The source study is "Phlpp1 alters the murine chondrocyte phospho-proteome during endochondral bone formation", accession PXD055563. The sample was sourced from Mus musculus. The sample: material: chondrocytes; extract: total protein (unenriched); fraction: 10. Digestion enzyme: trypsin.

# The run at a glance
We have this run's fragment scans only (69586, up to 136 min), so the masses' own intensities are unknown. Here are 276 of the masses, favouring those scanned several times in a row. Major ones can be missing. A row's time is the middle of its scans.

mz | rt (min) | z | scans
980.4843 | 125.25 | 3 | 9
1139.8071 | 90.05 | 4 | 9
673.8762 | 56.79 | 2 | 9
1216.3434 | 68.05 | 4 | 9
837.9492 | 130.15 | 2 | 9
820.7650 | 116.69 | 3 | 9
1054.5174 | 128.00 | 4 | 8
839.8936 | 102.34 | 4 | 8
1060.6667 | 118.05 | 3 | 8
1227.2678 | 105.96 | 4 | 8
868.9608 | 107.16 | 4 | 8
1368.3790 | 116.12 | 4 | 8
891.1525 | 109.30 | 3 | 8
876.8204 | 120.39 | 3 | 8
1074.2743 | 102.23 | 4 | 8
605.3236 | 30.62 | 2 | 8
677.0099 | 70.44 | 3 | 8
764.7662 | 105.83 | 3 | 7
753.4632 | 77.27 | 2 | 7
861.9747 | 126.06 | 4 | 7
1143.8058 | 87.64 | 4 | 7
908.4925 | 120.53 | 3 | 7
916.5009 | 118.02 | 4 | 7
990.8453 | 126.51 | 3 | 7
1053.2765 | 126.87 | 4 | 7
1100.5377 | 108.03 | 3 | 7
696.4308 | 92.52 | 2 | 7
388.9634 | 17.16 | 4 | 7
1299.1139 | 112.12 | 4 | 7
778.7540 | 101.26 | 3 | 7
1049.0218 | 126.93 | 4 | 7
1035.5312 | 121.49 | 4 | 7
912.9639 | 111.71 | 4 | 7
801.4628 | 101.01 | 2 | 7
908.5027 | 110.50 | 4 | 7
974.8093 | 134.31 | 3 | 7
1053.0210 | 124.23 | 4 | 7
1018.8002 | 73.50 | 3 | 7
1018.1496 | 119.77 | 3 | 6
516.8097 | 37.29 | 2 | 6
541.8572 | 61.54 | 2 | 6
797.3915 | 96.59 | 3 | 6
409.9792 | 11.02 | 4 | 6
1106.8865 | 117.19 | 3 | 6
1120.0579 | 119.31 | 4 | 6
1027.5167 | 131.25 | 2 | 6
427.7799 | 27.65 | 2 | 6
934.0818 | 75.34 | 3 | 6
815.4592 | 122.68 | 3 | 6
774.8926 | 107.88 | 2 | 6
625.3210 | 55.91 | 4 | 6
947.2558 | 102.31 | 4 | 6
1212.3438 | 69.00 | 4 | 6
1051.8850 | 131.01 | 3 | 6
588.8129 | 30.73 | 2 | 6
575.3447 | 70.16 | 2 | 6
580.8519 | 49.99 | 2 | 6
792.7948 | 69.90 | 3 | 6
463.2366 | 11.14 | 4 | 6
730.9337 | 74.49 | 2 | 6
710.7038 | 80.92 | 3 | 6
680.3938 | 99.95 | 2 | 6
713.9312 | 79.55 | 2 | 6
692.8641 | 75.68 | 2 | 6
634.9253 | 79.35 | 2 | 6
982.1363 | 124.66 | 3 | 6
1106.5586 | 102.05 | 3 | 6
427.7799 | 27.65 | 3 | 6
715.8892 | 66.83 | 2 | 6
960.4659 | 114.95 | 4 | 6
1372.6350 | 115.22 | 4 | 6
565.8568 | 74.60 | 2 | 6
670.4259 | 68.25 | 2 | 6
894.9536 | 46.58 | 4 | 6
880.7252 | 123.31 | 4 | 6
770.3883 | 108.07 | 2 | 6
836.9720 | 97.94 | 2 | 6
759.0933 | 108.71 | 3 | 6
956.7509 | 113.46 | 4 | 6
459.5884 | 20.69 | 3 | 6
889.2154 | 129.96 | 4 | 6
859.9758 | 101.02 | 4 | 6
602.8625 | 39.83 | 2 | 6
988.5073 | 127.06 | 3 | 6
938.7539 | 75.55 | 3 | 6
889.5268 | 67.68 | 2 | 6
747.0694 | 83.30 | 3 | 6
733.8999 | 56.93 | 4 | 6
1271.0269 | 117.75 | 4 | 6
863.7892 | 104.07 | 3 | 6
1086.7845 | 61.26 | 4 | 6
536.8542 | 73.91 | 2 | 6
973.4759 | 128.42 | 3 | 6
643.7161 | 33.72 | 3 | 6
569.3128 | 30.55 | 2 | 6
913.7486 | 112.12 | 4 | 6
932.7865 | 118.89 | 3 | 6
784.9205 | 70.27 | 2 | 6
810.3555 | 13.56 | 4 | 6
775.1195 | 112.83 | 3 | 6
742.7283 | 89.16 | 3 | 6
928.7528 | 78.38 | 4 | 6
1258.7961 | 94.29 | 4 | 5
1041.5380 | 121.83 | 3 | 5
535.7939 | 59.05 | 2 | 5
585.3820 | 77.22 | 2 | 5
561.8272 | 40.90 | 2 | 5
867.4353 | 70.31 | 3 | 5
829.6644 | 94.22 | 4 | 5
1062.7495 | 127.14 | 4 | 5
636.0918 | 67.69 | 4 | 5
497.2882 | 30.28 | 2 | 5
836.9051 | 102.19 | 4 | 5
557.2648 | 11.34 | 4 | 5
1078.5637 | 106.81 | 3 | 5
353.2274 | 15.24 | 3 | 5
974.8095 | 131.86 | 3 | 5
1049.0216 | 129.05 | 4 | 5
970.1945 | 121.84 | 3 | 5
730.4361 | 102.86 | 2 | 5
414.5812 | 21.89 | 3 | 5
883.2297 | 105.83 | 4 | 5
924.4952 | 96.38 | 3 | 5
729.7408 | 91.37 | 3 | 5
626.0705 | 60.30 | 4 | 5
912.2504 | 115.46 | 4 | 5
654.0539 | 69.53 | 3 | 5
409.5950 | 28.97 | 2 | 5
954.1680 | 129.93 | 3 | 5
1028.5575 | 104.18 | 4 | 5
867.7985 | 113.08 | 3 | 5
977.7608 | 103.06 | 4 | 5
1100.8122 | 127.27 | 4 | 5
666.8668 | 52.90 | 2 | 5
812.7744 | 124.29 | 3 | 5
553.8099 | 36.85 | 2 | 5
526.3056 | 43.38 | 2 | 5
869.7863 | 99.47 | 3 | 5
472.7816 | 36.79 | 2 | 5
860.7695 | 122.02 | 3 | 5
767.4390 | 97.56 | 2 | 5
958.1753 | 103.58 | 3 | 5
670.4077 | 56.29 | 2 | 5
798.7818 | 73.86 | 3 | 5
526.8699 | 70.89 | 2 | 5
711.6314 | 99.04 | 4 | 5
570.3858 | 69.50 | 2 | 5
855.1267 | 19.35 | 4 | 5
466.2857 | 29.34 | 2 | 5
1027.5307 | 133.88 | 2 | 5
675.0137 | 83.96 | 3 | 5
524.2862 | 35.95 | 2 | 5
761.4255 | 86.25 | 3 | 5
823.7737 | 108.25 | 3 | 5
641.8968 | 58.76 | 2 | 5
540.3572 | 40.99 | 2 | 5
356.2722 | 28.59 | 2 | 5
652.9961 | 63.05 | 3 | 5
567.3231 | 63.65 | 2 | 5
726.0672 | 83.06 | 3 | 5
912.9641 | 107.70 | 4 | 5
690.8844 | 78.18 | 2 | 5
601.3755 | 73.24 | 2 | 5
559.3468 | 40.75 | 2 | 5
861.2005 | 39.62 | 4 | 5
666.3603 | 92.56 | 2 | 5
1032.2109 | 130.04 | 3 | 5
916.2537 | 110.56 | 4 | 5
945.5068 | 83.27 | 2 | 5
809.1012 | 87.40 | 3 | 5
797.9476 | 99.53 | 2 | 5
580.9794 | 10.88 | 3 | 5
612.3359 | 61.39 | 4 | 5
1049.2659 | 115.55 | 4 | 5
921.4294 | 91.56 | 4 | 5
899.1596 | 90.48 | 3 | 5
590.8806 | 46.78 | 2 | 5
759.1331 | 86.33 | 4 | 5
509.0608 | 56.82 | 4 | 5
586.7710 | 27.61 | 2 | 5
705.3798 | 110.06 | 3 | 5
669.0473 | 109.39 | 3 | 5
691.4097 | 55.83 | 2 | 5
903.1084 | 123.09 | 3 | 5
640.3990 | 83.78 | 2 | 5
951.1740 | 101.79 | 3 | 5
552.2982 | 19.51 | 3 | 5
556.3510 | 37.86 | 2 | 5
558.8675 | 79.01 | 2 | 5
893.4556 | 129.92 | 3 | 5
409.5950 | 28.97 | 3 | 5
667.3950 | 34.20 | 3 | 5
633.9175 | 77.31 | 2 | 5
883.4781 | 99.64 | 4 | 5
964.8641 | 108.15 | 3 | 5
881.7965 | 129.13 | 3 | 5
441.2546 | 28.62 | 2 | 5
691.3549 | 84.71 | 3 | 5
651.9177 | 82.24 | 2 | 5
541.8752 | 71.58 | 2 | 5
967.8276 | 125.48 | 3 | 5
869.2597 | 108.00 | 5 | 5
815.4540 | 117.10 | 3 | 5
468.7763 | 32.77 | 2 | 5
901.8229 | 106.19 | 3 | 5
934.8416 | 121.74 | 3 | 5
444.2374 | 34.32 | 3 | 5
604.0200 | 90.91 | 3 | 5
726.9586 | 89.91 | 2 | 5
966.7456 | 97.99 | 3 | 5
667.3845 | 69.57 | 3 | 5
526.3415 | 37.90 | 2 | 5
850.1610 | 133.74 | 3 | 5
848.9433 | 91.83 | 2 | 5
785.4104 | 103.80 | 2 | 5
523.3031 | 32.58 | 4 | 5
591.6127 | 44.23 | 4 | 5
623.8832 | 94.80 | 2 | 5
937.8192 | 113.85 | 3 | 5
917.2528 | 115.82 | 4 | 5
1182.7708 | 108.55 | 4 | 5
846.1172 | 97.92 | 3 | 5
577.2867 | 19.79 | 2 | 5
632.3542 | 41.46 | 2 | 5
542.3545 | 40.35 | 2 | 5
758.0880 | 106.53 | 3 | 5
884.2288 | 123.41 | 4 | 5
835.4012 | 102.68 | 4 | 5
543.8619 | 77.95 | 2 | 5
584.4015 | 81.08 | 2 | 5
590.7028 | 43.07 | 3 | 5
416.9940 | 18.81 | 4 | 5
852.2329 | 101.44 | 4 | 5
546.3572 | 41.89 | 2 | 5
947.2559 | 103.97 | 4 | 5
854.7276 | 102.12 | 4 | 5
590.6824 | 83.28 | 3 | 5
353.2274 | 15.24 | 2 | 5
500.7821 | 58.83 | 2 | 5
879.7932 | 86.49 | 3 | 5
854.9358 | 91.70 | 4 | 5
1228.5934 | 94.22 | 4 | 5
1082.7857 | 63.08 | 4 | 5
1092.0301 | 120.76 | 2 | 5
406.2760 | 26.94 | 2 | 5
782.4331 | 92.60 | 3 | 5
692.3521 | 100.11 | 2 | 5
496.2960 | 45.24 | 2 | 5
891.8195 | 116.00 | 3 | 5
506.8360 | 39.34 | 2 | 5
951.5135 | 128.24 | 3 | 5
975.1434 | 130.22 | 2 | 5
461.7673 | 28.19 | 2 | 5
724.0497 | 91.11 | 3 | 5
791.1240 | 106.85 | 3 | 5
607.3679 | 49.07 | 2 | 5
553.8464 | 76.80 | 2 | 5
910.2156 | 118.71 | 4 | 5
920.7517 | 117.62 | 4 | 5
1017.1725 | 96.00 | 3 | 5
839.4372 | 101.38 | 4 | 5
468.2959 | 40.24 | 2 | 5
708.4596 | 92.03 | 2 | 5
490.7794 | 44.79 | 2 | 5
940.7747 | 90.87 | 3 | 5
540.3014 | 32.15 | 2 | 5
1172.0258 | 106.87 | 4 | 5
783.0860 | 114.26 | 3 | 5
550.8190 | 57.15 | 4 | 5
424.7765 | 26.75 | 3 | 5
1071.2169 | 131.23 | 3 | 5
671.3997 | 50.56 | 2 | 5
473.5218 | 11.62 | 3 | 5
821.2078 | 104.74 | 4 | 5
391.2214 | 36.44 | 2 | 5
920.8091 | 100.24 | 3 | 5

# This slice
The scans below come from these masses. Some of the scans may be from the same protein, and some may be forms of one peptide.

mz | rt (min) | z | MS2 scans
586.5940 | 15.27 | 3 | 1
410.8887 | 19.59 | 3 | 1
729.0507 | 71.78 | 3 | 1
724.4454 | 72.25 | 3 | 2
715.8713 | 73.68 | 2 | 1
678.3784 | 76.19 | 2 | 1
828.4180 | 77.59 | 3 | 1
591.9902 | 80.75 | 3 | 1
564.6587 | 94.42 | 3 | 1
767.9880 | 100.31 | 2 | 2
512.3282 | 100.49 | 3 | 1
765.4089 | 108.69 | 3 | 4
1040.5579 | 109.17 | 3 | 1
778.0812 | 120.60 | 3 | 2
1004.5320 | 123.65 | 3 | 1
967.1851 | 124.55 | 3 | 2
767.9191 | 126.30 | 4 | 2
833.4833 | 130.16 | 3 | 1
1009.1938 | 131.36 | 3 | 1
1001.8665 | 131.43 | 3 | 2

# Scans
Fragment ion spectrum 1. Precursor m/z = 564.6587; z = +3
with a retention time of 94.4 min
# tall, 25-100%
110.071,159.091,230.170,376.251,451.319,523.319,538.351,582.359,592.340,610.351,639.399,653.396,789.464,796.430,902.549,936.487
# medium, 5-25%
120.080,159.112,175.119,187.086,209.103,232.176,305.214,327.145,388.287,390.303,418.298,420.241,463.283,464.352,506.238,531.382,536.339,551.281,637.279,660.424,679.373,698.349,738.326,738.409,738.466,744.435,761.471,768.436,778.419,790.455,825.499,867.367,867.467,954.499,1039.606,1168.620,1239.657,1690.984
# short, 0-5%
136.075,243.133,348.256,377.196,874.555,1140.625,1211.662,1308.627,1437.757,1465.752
Ion assignments:
- y1, 451.319
- y2, 538.351
- y3, 639.399
- y4, 738.466
- y5, 825.499
- b1, 376.251
- b2, 523.319
- b3, 610.351
- b4, 796.430
- b5, 867.467
- b6, 954.499
- b3-H2O, 592.340
- b4-H2O, 778.419
- b6-H2O, 936.487
- a1, 348.256
- a3, 582.359
- a4, 768.436
- imm(F), 120.080
- imm(W), 159.091
- whole tag, 305.214
ID: [TMTpro]-AFSWASVTSK[TMTpro]
Probability: 99%

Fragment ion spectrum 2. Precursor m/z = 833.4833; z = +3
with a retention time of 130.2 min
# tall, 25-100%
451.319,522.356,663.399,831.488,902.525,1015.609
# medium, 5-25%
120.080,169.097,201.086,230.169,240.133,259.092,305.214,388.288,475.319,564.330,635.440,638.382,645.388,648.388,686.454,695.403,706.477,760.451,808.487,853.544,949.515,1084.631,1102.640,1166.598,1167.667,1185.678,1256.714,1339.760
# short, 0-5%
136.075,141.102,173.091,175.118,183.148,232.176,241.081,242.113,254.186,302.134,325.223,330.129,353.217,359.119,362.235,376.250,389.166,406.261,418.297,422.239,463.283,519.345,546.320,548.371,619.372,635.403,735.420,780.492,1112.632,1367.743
Ion assignments:
- y1, 451.319
- y2, 522.356
- y3, 635.440
- y4, 706.477
- y5, 853.544
- b1, 376.250
- b2, 463.283
- b3, 564.330
- b4, 663.399
- b5, 760.451
- b6, 831.488
- b7, 902.525
- b8, 1015.609
- b9, 1102.640
- b3-H2O, 546.320
- b4-H2O, 645.388
- b9-H2O, 1084.631
- b10-H2O, 1185.678
- b11-H2O, 1256.714
- a4, 635.403
- internal-PA-CO, 141.102
- internal-PA, 169.097
- internal-TA, 173.091
- internal-AE, 201.086
- internal-PAA, 240.133
- internal-EE-H2O, 241.081
- internal-EE, 259.092
- internal-TAE, 302.134
- internal-AEE, 330.129
- internal-PAAI, 353.217
- internal-STAE, 389.166
- imm(F), 120.080
- whole tag, 305.214
ID: [TMTpro]-ASTVPAAISTAEEIFAIAK[TMTpro]
Probability: 99%

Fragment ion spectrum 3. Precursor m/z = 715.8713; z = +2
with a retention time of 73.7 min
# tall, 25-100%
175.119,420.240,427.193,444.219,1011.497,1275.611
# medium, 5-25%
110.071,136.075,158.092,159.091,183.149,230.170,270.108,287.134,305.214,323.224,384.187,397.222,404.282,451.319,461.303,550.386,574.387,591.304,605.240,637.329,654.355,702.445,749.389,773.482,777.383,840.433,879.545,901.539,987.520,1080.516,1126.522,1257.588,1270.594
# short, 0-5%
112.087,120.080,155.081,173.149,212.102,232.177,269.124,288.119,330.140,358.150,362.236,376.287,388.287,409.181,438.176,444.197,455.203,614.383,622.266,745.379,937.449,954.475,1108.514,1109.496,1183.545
Ion assignments:
- y1, 175.119
- y4, 444.219
- y6, 654.355
- y7, 840.433
- y8, 954.475
- y9, 1011.497
- b1, 420.240
- b3, 591.304
- b4, 777.383
- b6, 987.520
- y1-NH3, 158.092
- y3-NH3, 330.140
- y4-NH3, 427.193
- y6-NH3, 637.329
- y8-NH3, 937.449
- a4, 749.389
- internal-PG, 155.081
- internal-PGD, 270.108
- internal-GNW, 358.150
- internal-WPI, 397.222
- internal-GNWP, 455.203
- imm(R-NH3), 112.087
- imm(W), 159.091
- whole tag, 305.214
ID: [TMTpro]-N[Deamidated]GNWPIPGDR
Probability: 99%

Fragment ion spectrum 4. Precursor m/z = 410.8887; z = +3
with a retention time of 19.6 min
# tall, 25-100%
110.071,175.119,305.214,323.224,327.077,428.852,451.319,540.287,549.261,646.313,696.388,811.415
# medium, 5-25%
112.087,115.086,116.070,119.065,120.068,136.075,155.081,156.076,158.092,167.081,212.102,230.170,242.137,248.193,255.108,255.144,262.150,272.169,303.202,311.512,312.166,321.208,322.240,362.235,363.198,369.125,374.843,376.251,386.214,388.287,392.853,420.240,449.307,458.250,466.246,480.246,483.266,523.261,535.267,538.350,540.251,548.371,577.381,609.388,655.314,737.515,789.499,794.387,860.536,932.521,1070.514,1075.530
Ion assignments:
- y1, 175.119
- y2, 272.169
- y4, 386.214
- y5, 483.266
- y5++, 242.137
- y6, 540.287
- y7, 696.388
- y8, 811.415
- b1, 420.240
- b2, 535.267
- b7++, 480.246
- y1-NH3, 158.092
- y2-NH3, 255.144
- y3-NH3, 312.166
- y6-NH3, 523.261
- y8-NH3, 794.387
- internal-GPG, 212.102
- imm(R-NH3), 112.087
- whole tag, 305.214
ID: [TMTpro]-N[Deamidated]DRGPGGPR
Probability: 99%

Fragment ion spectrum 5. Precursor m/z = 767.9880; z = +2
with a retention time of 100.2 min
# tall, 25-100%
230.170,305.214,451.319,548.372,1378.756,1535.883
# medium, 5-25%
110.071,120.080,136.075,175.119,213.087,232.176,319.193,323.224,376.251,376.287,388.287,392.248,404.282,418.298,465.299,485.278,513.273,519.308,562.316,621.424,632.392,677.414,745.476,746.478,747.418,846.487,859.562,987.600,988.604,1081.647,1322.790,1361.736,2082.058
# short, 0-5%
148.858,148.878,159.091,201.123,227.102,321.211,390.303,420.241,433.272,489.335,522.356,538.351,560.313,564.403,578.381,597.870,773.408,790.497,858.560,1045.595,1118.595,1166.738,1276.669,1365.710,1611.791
Ion assignments:
- y1, 451.319
- y2, 548.372
- y3, 677.414
- y4, 790.497
- b1, 404.282
- b2, 519.308
- b3, 632.392
- b4, 745.476
- b5, 858.560
- b6, 987.600
- a1, 376.287
- whole tag, 305.214
ID: [TMTpro]-VDLILEPK[TMTpro]
Probability: 99%

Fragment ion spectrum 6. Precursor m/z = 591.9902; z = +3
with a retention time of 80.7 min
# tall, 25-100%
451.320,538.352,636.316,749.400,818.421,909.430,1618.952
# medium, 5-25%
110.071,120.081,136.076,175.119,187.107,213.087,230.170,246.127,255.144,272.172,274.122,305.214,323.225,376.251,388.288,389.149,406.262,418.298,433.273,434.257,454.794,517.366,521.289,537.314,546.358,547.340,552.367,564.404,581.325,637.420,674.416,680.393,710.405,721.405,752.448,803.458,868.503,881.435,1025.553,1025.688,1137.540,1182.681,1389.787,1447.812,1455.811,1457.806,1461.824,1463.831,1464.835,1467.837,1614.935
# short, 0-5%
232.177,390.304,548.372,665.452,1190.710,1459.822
Ion assignments:
- y1, 451.320
- y2, 538.352
- y3, 637.420
- y4, 752.448
- y5++, 433.273
- y6, 1025.553
- b1, 406.262
- b2, 521.289
- b3, 636.316
- b4, 749.400
- b5, 909.430
- b7, 1137.540
- a4, 721.405
- a5, 881.435
- internal-VS, 187.107
- internal-LC[Carbamidomethyl]-CO, 246.127
- internal-LC[Carbamidomethyl], 274.122
- internal-DLC[Carbamidomethyl], 389.149
- whole tag, 305.214
ID: [TMTpro]-TDDLC[Carbamidomethyl]LDVSK[TMTpro]
Probability: 99%

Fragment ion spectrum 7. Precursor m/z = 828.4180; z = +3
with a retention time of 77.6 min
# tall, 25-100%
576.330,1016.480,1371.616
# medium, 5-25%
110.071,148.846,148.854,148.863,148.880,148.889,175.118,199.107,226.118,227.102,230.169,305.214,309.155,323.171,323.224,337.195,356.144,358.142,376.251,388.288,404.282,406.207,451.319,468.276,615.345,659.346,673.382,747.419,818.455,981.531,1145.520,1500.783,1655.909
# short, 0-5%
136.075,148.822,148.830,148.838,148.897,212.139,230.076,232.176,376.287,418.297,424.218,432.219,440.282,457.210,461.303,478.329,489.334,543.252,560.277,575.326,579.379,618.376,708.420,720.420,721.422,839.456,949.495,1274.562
Ion assignments:
- y1, 175.118
- y4, 432.219
- y5, 560.277
- y6, 659.346
- y9, 1016.480
- y10, 1145.520
- y11, 1274.562
- y12, 1371.616
- b1, 404.282
- b2, 461.303
- b3, 576.330
- b4, 673.382
- y5-NH3, 543.252
- b7-H2O, 981.531
- a1, 376.287
- internal-PE-CO, 199.107
- internal-PQ, 226.118
- internal-PE, 227.102
- internal-PPQ, 323.171
- internal-PEE, 356.144
- internal-EPM, 358.142
- internal-PPQT, 424.218
- internal-PMEV, 457.210
- whole tag, 305.214
ID: [TMTpro]-VGDPPQTLPEEPMEVQGAER
Probability: 99%

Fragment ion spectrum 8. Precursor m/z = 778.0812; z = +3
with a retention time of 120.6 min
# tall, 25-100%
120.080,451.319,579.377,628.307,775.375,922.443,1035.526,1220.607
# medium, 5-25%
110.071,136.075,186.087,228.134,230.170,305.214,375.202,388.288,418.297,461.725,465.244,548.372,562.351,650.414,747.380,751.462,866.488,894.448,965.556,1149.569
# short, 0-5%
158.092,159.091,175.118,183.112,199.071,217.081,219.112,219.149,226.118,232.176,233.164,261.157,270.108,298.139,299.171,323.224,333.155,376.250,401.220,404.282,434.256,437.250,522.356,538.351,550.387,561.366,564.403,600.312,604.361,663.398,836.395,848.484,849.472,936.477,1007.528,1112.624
Ion assignments:
- y1, 451.319
- y2, 579.377
- y3, 650.414
- y4, 751.462
- y5, 866.488
- y6, 965.556
- y7, 1112.624
- b1, 465.244
- b2, 628.307
- b3, 775.375
- b4, 922.443
- b5, 1035.526
- b6, 1149.569
- b7, 1220.607
- y2-H2O, 561.366
- y2-NH3, 562.351
- y5-H2O, 848.484
- a1, 437.250
- a2, 600.312
- a3, 747.380
- a4, 894.448
- a5, 1007.528
- internal-NA-CO, 158.092
- internal-NA, 186.087
- internal-DT-H2O, 199.071
- internal-DT, 217.081
- internal-AF, 219.112
- internal-LN, 228.134
- internal-FL-CO, 233.164
- internal-FL, 261.157
- internal-LNA, 299.171
- internal-NAF, 333.155
- internal-FLN, 375.202
- imm(F), 120.080
- imm(Y), 136.075
- whole tag, 305.214
ID: [TMTpro]-C[Carbamidomethyl]YFFLNAFVDTAQK[TMTpro]
Probability: 99%

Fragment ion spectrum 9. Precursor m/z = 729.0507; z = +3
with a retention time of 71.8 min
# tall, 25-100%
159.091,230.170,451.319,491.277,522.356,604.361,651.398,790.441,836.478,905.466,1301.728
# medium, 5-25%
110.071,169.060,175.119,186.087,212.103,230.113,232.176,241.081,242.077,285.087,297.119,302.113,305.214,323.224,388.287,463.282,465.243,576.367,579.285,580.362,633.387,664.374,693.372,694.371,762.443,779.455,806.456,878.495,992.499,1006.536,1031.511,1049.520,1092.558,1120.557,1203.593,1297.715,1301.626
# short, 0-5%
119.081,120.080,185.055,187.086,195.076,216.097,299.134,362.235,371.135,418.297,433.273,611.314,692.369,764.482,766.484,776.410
Ion assignments:
- y1, 451.319
- y2, 522.356
- y3, 651.398
- y4, 779.455
- y5, 836.478
- b1, 362.235
- b2, 491.277
- b3, 604.361
- b4, 790.441
- b5, 905.466
- b6, 992.499
- b7, 1049.520
- b8, 1120.557
- y3-H2O, 633.387
- b7-H2O, 1031.511
- b9-H2O, 1203.593
- a2, 463.282
- a3, 576.367
- a4, 762.443
- a8, 1092.558
- internal-QG, 186.087
- internal-TQ-H2O, 212.103
- internal-SGA, 216.097
- internal-TQ, 230.113
- internal-WD, 302.113
- imm(W), 159.091
- whole tag, 305.214
ID: [TMTpro]-GELWDSGATQGQEAK[TMTpro]
Probability: 99%

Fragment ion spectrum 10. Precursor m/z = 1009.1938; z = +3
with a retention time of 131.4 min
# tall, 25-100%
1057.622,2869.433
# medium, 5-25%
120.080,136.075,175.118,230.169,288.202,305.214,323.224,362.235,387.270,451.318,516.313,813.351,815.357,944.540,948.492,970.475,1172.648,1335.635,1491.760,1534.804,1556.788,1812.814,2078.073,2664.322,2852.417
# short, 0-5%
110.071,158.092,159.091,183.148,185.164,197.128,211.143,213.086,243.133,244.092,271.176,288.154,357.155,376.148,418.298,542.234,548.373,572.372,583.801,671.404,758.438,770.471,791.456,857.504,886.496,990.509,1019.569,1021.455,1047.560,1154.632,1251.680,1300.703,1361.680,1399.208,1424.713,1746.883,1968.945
Ion assignments: nothing assigned
ID: unidentified

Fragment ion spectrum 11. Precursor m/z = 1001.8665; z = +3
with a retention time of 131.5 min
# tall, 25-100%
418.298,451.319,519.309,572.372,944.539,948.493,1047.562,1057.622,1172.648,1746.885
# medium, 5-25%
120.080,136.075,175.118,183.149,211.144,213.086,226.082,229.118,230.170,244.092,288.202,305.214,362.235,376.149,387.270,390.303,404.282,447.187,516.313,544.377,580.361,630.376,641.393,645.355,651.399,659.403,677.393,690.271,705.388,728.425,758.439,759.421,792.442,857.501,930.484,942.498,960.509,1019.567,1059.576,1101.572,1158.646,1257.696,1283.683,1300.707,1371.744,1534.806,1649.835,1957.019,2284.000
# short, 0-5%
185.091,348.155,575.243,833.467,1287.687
Ion assignments:
- y1, 175.118
- y2, 288.202
- y3, 387.270
- y4, 516.313
- y5, 645.355
- y6, 758.439
- y7, 857.501
- y8, 944.539
- y9, 1057.622
- y10, 1172.648
- y11, 1300.707
- y12, 1371.744
- y13, 1534.806
- y14, 1649.835
- y15, 1746.885
- y16++, 930.484
- y17, 1957.019
- b1, 362.235
- b3, 572.372
- b4, 659.403
- b6, 833.467
- b7, 948.493
- b8, 1047.562
- b10, 1257.696
- y11-NH3, 1283.683
- b4-H2O, 641.393
- b5-H2O, 728.425
- a3, 544.377
- a8, 1019.567
- internal-PL-CO, 183.149
- internal-PD-CO, 185.091
- internal-PL, 211.144
- internal-PD, 213.086
- internal-DL, 229.118
- internal-QD, 244.092
- internal-PDY, 376.149
- internal-PDYA, 447.187
- internal-PDYAQ, 575.243
- internal-PDYAQD, 690.271
- imm(Y), 136.075
- whole tag, 305.214
ID: [TMTpro]-GPLSSSDVPLPDYAQDLSVIEEVIR
Probability: 99%

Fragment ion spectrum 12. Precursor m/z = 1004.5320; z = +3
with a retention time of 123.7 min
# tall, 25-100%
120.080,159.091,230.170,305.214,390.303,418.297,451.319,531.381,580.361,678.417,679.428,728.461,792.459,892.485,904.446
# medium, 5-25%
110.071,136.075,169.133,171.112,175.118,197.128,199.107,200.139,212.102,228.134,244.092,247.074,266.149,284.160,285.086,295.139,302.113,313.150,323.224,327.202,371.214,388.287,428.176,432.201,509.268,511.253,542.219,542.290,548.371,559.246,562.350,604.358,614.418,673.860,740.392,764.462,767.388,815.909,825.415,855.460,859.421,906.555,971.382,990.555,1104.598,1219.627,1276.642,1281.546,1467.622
Ion assignments:
- y1, 451.319
- y2, 580.361
- y3, 679.428
- y5, 906.555
- b1, 418.297
- b2, 531.381
- b3, 678.417
- b4, 792.459
- b6, 990.555
- b7, 1104.598
- b8, 1219.627
- b9, 1276.642
- y2-H2O, 562.350
- b3-CH4SO, 614.418
- b4-CH4SO, 728.461
- a1, 390.303
- a4, 764.462
- internal-PT-CO, 171.112
- internal-PT, 199.107
- internal-NI-CO, 200.139
- internal-NP, 212.102
- internal-NI, 228.134
- internal-DM, 247.074
- internal-NPT-H2O, 295.139
- internal-WD, 302.113
- internal-NPT, 313.150
- internal-LVN, 327.202
- internal-PTND, 428.176
- internal-PTNDGG, 542.219
- imm(W), 159.091
- whole tag, 305.214
ID: [TMTpro]-LLM[Oxidation]NPTNDGGQWDMLVNIVEK[TMTpro]
Probability: 99%

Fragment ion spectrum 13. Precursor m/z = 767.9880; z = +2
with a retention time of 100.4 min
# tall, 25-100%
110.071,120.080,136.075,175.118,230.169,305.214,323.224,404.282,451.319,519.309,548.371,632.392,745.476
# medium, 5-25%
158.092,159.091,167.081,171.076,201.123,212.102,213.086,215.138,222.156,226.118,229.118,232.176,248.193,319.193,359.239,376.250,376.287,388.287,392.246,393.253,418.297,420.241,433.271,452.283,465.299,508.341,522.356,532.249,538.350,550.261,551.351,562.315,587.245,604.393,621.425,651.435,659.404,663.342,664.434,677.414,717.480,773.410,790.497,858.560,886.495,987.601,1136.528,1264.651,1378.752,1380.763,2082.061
Same precursor as scan 5 and at about the same time. Shared peaks include scan 5's b3, b4, b5, b6, y1, y2, y3 and y4.
Ion assignments:
- y1, 451.319
- y2, 548.371
- y3, 677.414
- y4, 790.497
- b1, 404.282
- b2, 519.309
- b3, 632.392
- b4, 745.476
- b5, 858.560
- b6, 987.601
- y3-H2O, 659.404
- a1, 376.287
- a3, 604.393
- a4, 717.480
- internal-DL-CO, 201.123
- internal-DL, 229.118
- whole tag, 305.214
ID: [TMTpro]-VDLILEPK[TMTpro]
Probability: 99%

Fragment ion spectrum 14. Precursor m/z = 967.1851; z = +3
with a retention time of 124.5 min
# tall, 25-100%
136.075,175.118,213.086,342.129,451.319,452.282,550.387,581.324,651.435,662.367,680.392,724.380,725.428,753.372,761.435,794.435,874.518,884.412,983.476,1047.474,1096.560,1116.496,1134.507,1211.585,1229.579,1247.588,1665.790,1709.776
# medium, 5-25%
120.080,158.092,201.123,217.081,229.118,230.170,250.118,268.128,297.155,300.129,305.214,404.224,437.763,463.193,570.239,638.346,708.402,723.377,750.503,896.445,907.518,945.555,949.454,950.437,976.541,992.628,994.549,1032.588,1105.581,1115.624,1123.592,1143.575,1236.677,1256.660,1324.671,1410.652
Ion assignments:
- y1, 451.319
- y2, 550.387
- y3, 651.435
- y4, 750.503
- y6, 992.628
- b1, 452.282
- b3, 638.346
- b4, 753.372
- b5, 884.412
- b6, 1047.474
- b7, 1134.507
- b8, 1247.588
- b9, 1410.652
- b13, 1709.776
- y14-H2O++, 874.518
- b7-H2O, 1116.496
- b8-H2O, 1229.579
- internal-SL, 201.123
- internal-VE, 229.118
- internal-GGNA, 300.129
- imm(F), 120.080
- imm(Y), 136.075
- whole tag, 305.214
ID: [TMTpro]-FADDMYSLYGGNAVVELVTVK[TMTpro]
Probability: 99%
Further peaks fit a co-eluting peptide: [TMTpro]-FEVNISELPDEIDISSYIEQTR (3+), giving y1 175.118, y3 404.224, b2 581.324, b3 680.392, b4 794.435, y7 896.445, b5 907.518, y8 983.476, b6 994.549, y9 1096.560, b7 1123.592, y10 1211.585, b8 1236.677, y11 1324.671, y14 1665.790

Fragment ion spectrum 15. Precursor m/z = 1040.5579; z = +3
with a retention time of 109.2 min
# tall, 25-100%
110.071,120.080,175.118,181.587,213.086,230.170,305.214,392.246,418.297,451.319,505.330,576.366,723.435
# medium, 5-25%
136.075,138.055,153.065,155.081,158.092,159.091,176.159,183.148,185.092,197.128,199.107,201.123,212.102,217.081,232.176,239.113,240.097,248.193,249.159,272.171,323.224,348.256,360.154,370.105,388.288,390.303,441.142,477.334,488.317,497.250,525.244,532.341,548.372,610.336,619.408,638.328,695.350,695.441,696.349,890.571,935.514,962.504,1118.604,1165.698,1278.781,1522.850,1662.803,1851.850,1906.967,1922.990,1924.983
Ion assignments:
- y1, 175.118
- y2, 272.171
- y5, 890.571
- y7, 1165.698
- y8, 1278.781
- y10, 1522.850
- b1, 392.246
- b2, 505.330
- b3, 576.366
- b4, 723.435
- b6, 935.514
- y1-NH3, 158.092
- a2, 477.334
- a3, 548.372
- a4, 695.441
- internal-FPD, 360.154
- internal-SVK[TMTpro], 619.408
- imm(F), 120.080
- whole tag, 305.214
ID: [TMTpro]-SLAFPDLSEGSSTEDLFQSVK[TMTpro]PR selected as M+1
Probability: 99%

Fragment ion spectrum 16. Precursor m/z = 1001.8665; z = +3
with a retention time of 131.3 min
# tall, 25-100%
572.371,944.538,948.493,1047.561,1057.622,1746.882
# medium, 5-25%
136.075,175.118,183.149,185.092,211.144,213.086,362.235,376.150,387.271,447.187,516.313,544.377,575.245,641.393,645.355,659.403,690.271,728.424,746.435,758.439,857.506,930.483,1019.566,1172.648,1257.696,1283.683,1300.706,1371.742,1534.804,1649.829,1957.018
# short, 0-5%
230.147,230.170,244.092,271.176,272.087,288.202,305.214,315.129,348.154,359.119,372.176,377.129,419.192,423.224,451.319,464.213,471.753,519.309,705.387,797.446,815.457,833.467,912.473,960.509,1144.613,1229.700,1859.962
The same precursor as scan 11 and at about the same time. The peaks in common include that scan's y10, y11, y12, y13, y14, y15, y16++ and y17.
Ion assignments:
- y1, 175.118
- y2, 288.202
- y3, 387.271
- y4, 516.313
- y5, 645.355
- y6, 758.439
- y7, 857.506
- y8, 944.538
- y9, 1057.622
- y10, 1172.648
- y11, 1300.706
- y12, 1371.742
- y13, 1534.804
- y14, 1649.829
- y15, 1746.882
- y16, 1859.962
- y16++, 930.483
- y17, 1957.018
- b1, 362.235
- b3, 572.371
- b4, 659.403
- b5, 746.435
- b6, 833.467
- b7, 948.493
- b8, 1047.561
- b9, 1144.613
- b10, 1257.696
- y2-NH3, 271.176
- y11-NH3, 1283.683
- b4-H2O, 641.393
- b5-H2O, 728.424
- b6-H2O, 815.457
- a3, 544.377
- a8, 1019.566
- a10, 1229.700
- internal-PL-CO, 183.149
- internal-PD-CO, 185.092
- internal-PL, 211.144
- internal-PD, 213.086
- internal-QD, 244.092
- internal-AQD, 315.129
- internal-IEE, 372.176
- internal-PDY, 376.150
- internal-SSSD, 377.129
- internal-PLPD, 423.224
- internal-PDYA, 447.187
- internal-PDYAQ, 575.245
- internal-PDYAQD, 690.271
- imm(Y), 136.075
- whole tag, 305.214
ID: [TMTpro]-GPLSSSDVPLPDYAQDLSVIEEVIR
Probability: 99%

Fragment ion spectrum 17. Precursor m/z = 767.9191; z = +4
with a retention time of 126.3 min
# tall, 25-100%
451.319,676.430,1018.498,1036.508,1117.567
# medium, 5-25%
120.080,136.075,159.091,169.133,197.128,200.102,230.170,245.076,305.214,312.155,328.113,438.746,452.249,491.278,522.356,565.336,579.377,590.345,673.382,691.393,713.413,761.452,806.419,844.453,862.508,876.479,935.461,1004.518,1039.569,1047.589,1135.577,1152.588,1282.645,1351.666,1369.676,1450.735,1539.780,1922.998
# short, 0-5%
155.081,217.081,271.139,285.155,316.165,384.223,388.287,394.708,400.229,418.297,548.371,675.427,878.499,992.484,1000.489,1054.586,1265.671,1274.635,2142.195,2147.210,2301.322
Ion assignments:
- y1, 451.319
- y2, 522.356
- y3, 579.377
- y4, 676.430
- y5, 862.508
- y7, 1047.589
- y10++, 673.382
- b2, 491.278
- b3, 590.345
- b4, 691.393
- b5, 806.419
- b6, 935.461
- b7, 1036.508
- b8, 1135.577
- b9, 1282.645
- b10, 1369.676
- b12, 1539.780
- b16, 1922.998
- b7-H2O, 1018.498
- b8-H2O, 1117.567
- b10-H2O, 1351.666
- b11-H2O, 1450.735
- internal-PG, 155.081
- internal-AQ, 200.102
- internal-TD, 217.081
- internal-DE, 245.076
- internal-AQA, 271.139
- internal-VGQ, 285.155
- internal-ALAQ, 384.223
- imm(F), 120.080
- imm(W), 159.091
- whole tag, 305.214
ID: [TMTpro]-GEVTDETVFSVALAQAVGQWPGAK[TMTpro]
Probability: 99%

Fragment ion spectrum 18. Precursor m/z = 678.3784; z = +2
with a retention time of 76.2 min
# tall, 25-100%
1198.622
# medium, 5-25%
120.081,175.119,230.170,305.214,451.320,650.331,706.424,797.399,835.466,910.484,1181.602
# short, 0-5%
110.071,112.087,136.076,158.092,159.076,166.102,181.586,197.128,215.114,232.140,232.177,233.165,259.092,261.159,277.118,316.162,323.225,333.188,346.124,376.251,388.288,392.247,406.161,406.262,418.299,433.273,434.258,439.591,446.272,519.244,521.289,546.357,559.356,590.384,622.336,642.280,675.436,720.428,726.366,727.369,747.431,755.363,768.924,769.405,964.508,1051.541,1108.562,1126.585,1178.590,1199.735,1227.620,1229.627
Ion assignments:
- y1, 175.119
- y2, 232.140
- y3, 333.188
- y4, 446.272
- y5, 559.356
- y6, 706.424
- y7, 835.466
- y8, 964.508
- b1, 392.247
- b2, 521.289
- b3, 650.331
- b4, 797.399
- b5, 910.484
- y1-NH3, 158.092
- y2-NH3, 215.114
- y3-NH3, 316.162
- a3, 622.336
- a4, 769.405
- internal-EEF, 406.161
- internal-EEFL, 519.244
- imm(R-NH3), 112.087
- imm(F), 120.081
- whole tag, 305.214
ID: [TMTpro]-SEEFLITGR
Probability: 99%

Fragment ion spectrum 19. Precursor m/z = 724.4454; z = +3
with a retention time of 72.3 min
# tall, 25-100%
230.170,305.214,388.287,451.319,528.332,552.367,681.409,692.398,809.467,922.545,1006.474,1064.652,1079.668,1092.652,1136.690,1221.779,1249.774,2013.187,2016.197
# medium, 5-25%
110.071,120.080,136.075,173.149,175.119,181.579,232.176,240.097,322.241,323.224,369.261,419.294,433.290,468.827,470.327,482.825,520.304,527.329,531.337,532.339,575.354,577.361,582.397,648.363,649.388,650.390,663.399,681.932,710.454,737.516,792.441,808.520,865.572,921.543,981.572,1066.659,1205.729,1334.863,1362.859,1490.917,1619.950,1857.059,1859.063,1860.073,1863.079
Ion assignments:
- y1, 451.319
- y2, 552.367
- y3, 681.409
- y4, 809.467
- y5, 922.545
- y7, 1092.652
- b1, 737.516
- b1++, 369.261
- b2, 865.572
- b2++, 433.290
- b3++, 482.825
- b4, 1079.668
- b5, 1136.690
- b6, 1249.774
- b7, 1362.859
- b7++, 681.932
- b8, 1490.917
- b9, 1619.950
- y3-H2O, 663.399
- y4-NH3, 792.441
- b4-H2O++, 531.337
- a6, 1221.779
- a7, 1334.863
- whole tag, 305.214
ID: [TMTpro]-K[TMTpro]QVDGLIQETK[TMTpro]
Probability: 99%

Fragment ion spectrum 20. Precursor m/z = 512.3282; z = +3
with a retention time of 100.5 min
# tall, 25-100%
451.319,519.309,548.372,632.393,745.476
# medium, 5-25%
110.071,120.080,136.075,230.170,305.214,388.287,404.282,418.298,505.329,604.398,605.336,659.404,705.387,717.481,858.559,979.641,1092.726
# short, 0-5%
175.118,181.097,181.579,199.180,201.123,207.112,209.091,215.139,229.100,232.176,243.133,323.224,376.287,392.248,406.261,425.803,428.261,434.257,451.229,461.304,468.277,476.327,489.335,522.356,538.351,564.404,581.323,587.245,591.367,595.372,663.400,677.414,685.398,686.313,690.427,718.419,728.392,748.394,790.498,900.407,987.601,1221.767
The same neutral mass as scan 5, in a different charge state and at about the same time. Recurring here: scan 5's b3, b4, b5, b6, y1, y2, y3 and y4.
Ion assignments:
- y1, 451.319
- y2, 548.372
- y3, 677.414
- y4, 790.498
- b1, 404.282
- b2, 519.309
- b3, 632.393
- b4, 745.476
- b5, 858.559
- b6, 987.601
- y3-H2O, 659.404
- a1, 376.287
- a3, 604.398
- a4, 717.481
- internal-LE-CO, 215.139
- internal-LE, 243.133
- whole tag, 305.214
ID: [TMTpro]-VDLILEPK[TMTpro]
Probability: 99%

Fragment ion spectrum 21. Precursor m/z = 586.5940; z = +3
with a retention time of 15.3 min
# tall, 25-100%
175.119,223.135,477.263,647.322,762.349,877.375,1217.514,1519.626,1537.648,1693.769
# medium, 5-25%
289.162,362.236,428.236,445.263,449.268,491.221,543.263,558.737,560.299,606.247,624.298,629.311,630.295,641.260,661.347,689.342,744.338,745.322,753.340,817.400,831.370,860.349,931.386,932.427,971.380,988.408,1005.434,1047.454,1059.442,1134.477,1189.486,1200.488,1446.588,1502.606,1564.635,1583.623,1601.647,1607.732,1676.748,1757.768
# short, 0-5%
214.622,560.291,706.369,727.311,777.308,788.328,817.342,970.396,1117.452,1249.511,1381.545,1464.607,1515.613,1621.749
Ion assignments:
- y1, 175.119
- y3, 445.263
- y3++, 223.135
- y4, 560.291
- y5, 647.322
- y6, 762.349
- y7, 877.375
- y8, 1005.434
- y9, 1134.477
- y10++, 641.260
- b1, 362.236
- b2, 477.263
- b3, 624.298
- b4, 753.340
- y3-NH3, 428.236
- y3-NH3++, 214.622
- y4-NH3, 543.263
- y5-H2O, 629.311
- y5-NH3, 630.295
- y6-H2O, 744.338
- y6-NH3, 745.322
- y7-NH3, 860.349
- y8-NH3, 988.408
- y9-NH3, 1117.452
- y9-H2O++, 558.737
- y10-CH4SO, 1217.514
- b3-CH4SO, 560.299
- b4-CH4SO, 689.342
- b5-CH4SO, 817.400
- b6-CH4SO, 932.427
- b7-CH4SO, 1047.454
- b9-CH4SO, 1249.511
- a2, 449.268
- p, 1757.768
ID: [TMTpro]-GDM[Oxidation]EQN[Deamidated]DSDNRR
Probability: 99%

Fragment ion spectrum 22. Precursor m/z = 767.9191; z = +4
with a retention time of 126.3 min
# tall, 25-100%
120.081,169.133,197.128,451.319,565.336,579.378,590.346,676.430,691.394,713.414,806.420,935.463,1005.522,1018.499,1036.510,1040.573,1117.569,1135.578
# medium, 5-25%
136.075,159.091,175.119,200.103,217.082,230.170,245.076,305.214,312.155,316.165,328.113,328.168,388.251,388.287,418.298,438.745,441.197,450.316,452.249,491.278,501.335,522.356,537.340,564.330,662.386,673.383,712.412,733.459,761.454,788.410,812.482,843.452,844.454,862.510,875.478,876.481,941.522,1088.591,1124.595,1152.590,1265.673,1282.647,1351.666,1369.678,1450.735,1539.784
The same precursor as scan 17 and at about the same time. Recurring here: that scan's b10, b12, y1, y2, y3, y4, y5 and y10++.
Ion assignments:
- y1, 451.319
- y2, 522.356
- y3, 579.378
- y4, 676.430
- y5, 862.510
- y10++, 673.383
- b2, 491.278
- b3, 590.346
- b4, 691.394
- b5, 806.420
- b6, 935.463
- b7, 1036.510
- b8, 1135.578
- b9, 1282.647
- b10, 1369.678
- b12, 1539.784
- b5-H2O, 788.410
- b7-H2O, 1018.499
- b8-H2O, 1117.569
- b10-H2O, 1351.666
- b11-H2O, 1450.735
- internal-AQ, 200.103
- internal-TD, 217.082
- internal-DE, 245.076
- imm(F), 120.081
- imm(W), 159.091
- whole tag, 305.214
ID: [TMTpro]-GEVTDETVFSVALAQAVGQWPGAK[TMTpro]
Probability: 99%

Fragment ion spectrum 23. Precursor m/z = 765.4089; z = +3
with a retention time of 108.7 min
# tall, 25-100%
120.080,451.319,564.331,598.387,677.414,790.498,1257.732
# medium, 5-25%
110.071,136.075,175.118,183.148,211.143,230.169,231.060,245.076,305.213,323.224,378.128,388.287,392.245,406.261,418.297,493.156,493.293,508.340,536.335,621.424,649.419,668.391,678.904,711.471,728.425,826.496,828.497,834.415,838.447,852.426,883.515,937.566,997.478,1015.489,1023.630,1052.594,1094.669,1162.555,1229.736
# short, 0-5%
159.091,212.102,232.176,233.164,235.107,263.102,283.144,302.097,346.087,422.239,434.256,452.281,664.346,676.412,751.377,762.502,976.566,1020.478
Ion assignments:
- y1, 451.319
- y2, 598.387
- y3, 711.471
- y4, 826.496
- y5, 883.515
- b1, 392.245
- b2, 493.293
- b3, 564.331
- b4, 677.414
- b5, 790.498
- b6, 937.566
- b7, 1052.594
- a3, 536.335
- a4, 649.419
- a5, 762.502
- internal-DD, 231.060
- internal-FD-CO, 235.107
- internal-DE, 245.076
- internal-FD, 263.102
- internal-DEG, 302.097
- internal-DDD, 346.087
- internal-FDD, 378.128
- internal-FDDD, 493.156
- imm(F), 120.080
- whole tag, 305.213
ID: [TMTpro]-STAIIFDDDEGDLFK[TMTpro]
Probability: 99%

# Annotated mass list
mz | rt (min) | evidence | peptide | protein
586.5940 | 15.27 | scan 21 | [TMTpro]-GDM[Oxidation]EQN[Deamidated]DSDNRR | G3bp2
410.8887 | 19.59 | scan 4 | [TMTpro]-N[Deamidated]DRGPGGPR | G3bp2
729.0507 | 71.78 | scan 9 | [TMTpro]-GELWDSGATQGQEAK[TMTpro] | Washc2
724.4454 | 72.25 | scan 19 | [TMTpro]-K[TMTpro]QVDGLIQETK[TMTpro] | Washc2
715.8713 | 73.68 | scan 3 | [TMTpro]-N[Deamidated]GNWPIPGDR | Atp6ap2
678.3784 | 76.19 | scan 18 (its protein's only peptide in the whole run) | [TMTpro]-SEEFLITGR | Timp1 (rests on one peptide)
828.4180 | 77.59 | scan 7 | [TMTpro]-VGDPPQTLPEEPMEVQGAER | Bag6
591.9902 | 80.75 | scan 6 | [TMTpro]-TDDLC[Carbamidomethyl]LDVSK[TMTpro] | Galnt1
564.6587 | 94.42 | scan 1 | [TMTpro]-AFSWASVTSK[TMTpro] | G3bp2
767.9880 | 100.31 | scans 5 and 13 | [TMTpro]-VDLILEPK[TMTpro] | Washc2
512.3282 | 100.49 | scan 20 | [TMTpro]-VDLILEPK[TMTpro] | Washc2
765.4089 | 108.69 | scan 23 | [TMTpro]-STAIIFDDDEGDLFK[TMTpro] | Washc2
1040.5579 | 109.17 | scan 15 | [TMTpro]-SLAFPDLSEGSSTEDLFQSVK[TMTpro]PR selected as M+1 | Washc2
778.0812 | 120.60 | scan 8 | [TMTpro]-C[Carbamidomethyl]YFFLNAFVDTAQK[TMTpro] | Blmh
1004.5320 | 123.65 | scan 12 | [TMTpro]-LLM[Oxidation]NPTNDGGQWDMLVNIVEK[TMTpro] | Blmh
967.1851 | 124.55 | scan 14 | [TMTpro]-FADDMYSLYGGNAVVELVTVK[TMTpro] | Atp6ap2
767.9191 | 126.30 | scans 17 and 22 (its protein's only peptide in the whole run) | [TMTpro]-GEVTDETVFSVALAQAVGQWPGAK[TMTpro] | Ghdc (rests on one peptide)
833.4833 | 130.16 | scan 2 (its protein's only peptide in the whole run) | [TMTpro]-ASTVPAAISTAEEIFAIAK[TMTpro] | Polk (rests on one peptide)
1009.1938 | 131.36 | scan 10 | no label | -
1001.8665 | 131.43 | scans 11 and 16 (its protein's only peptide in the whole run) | [TMTpro]-GPLSSSDVPLPDYAQDLSVIEEVIR | Dym (rests on one peptide)

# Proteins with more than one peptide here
- Scans 1, 4 and 21: 3 peptides of Ras GTPase-activating protein-binding protein 2 (G3bp2, P97379). These scans cover residues 243-252, 312-323 and 430-438 of its 482 residues.
- Scans 3 and 14: 2 peptides of Renin receptor (Atp6ap2, Q9CYN9). These scans cover residues 33-42 and 248-268 of its 350 residues.
- Scans 5, 9, 13, 15, 19, 20 and 23: 5 peptides of WASH complex subunit 2 (Washc2, Q6PGL7). These scans cover residues 62-72, 168-175, 472-486, 637-651 and 1162-1184 of its 1334 residues.
- Scans 8 and 12: 2 peptides of Bleomycin hydrolase (Blmh, Q8R016). These scans cover residues 111-124 and 136-156 of its 455 residues.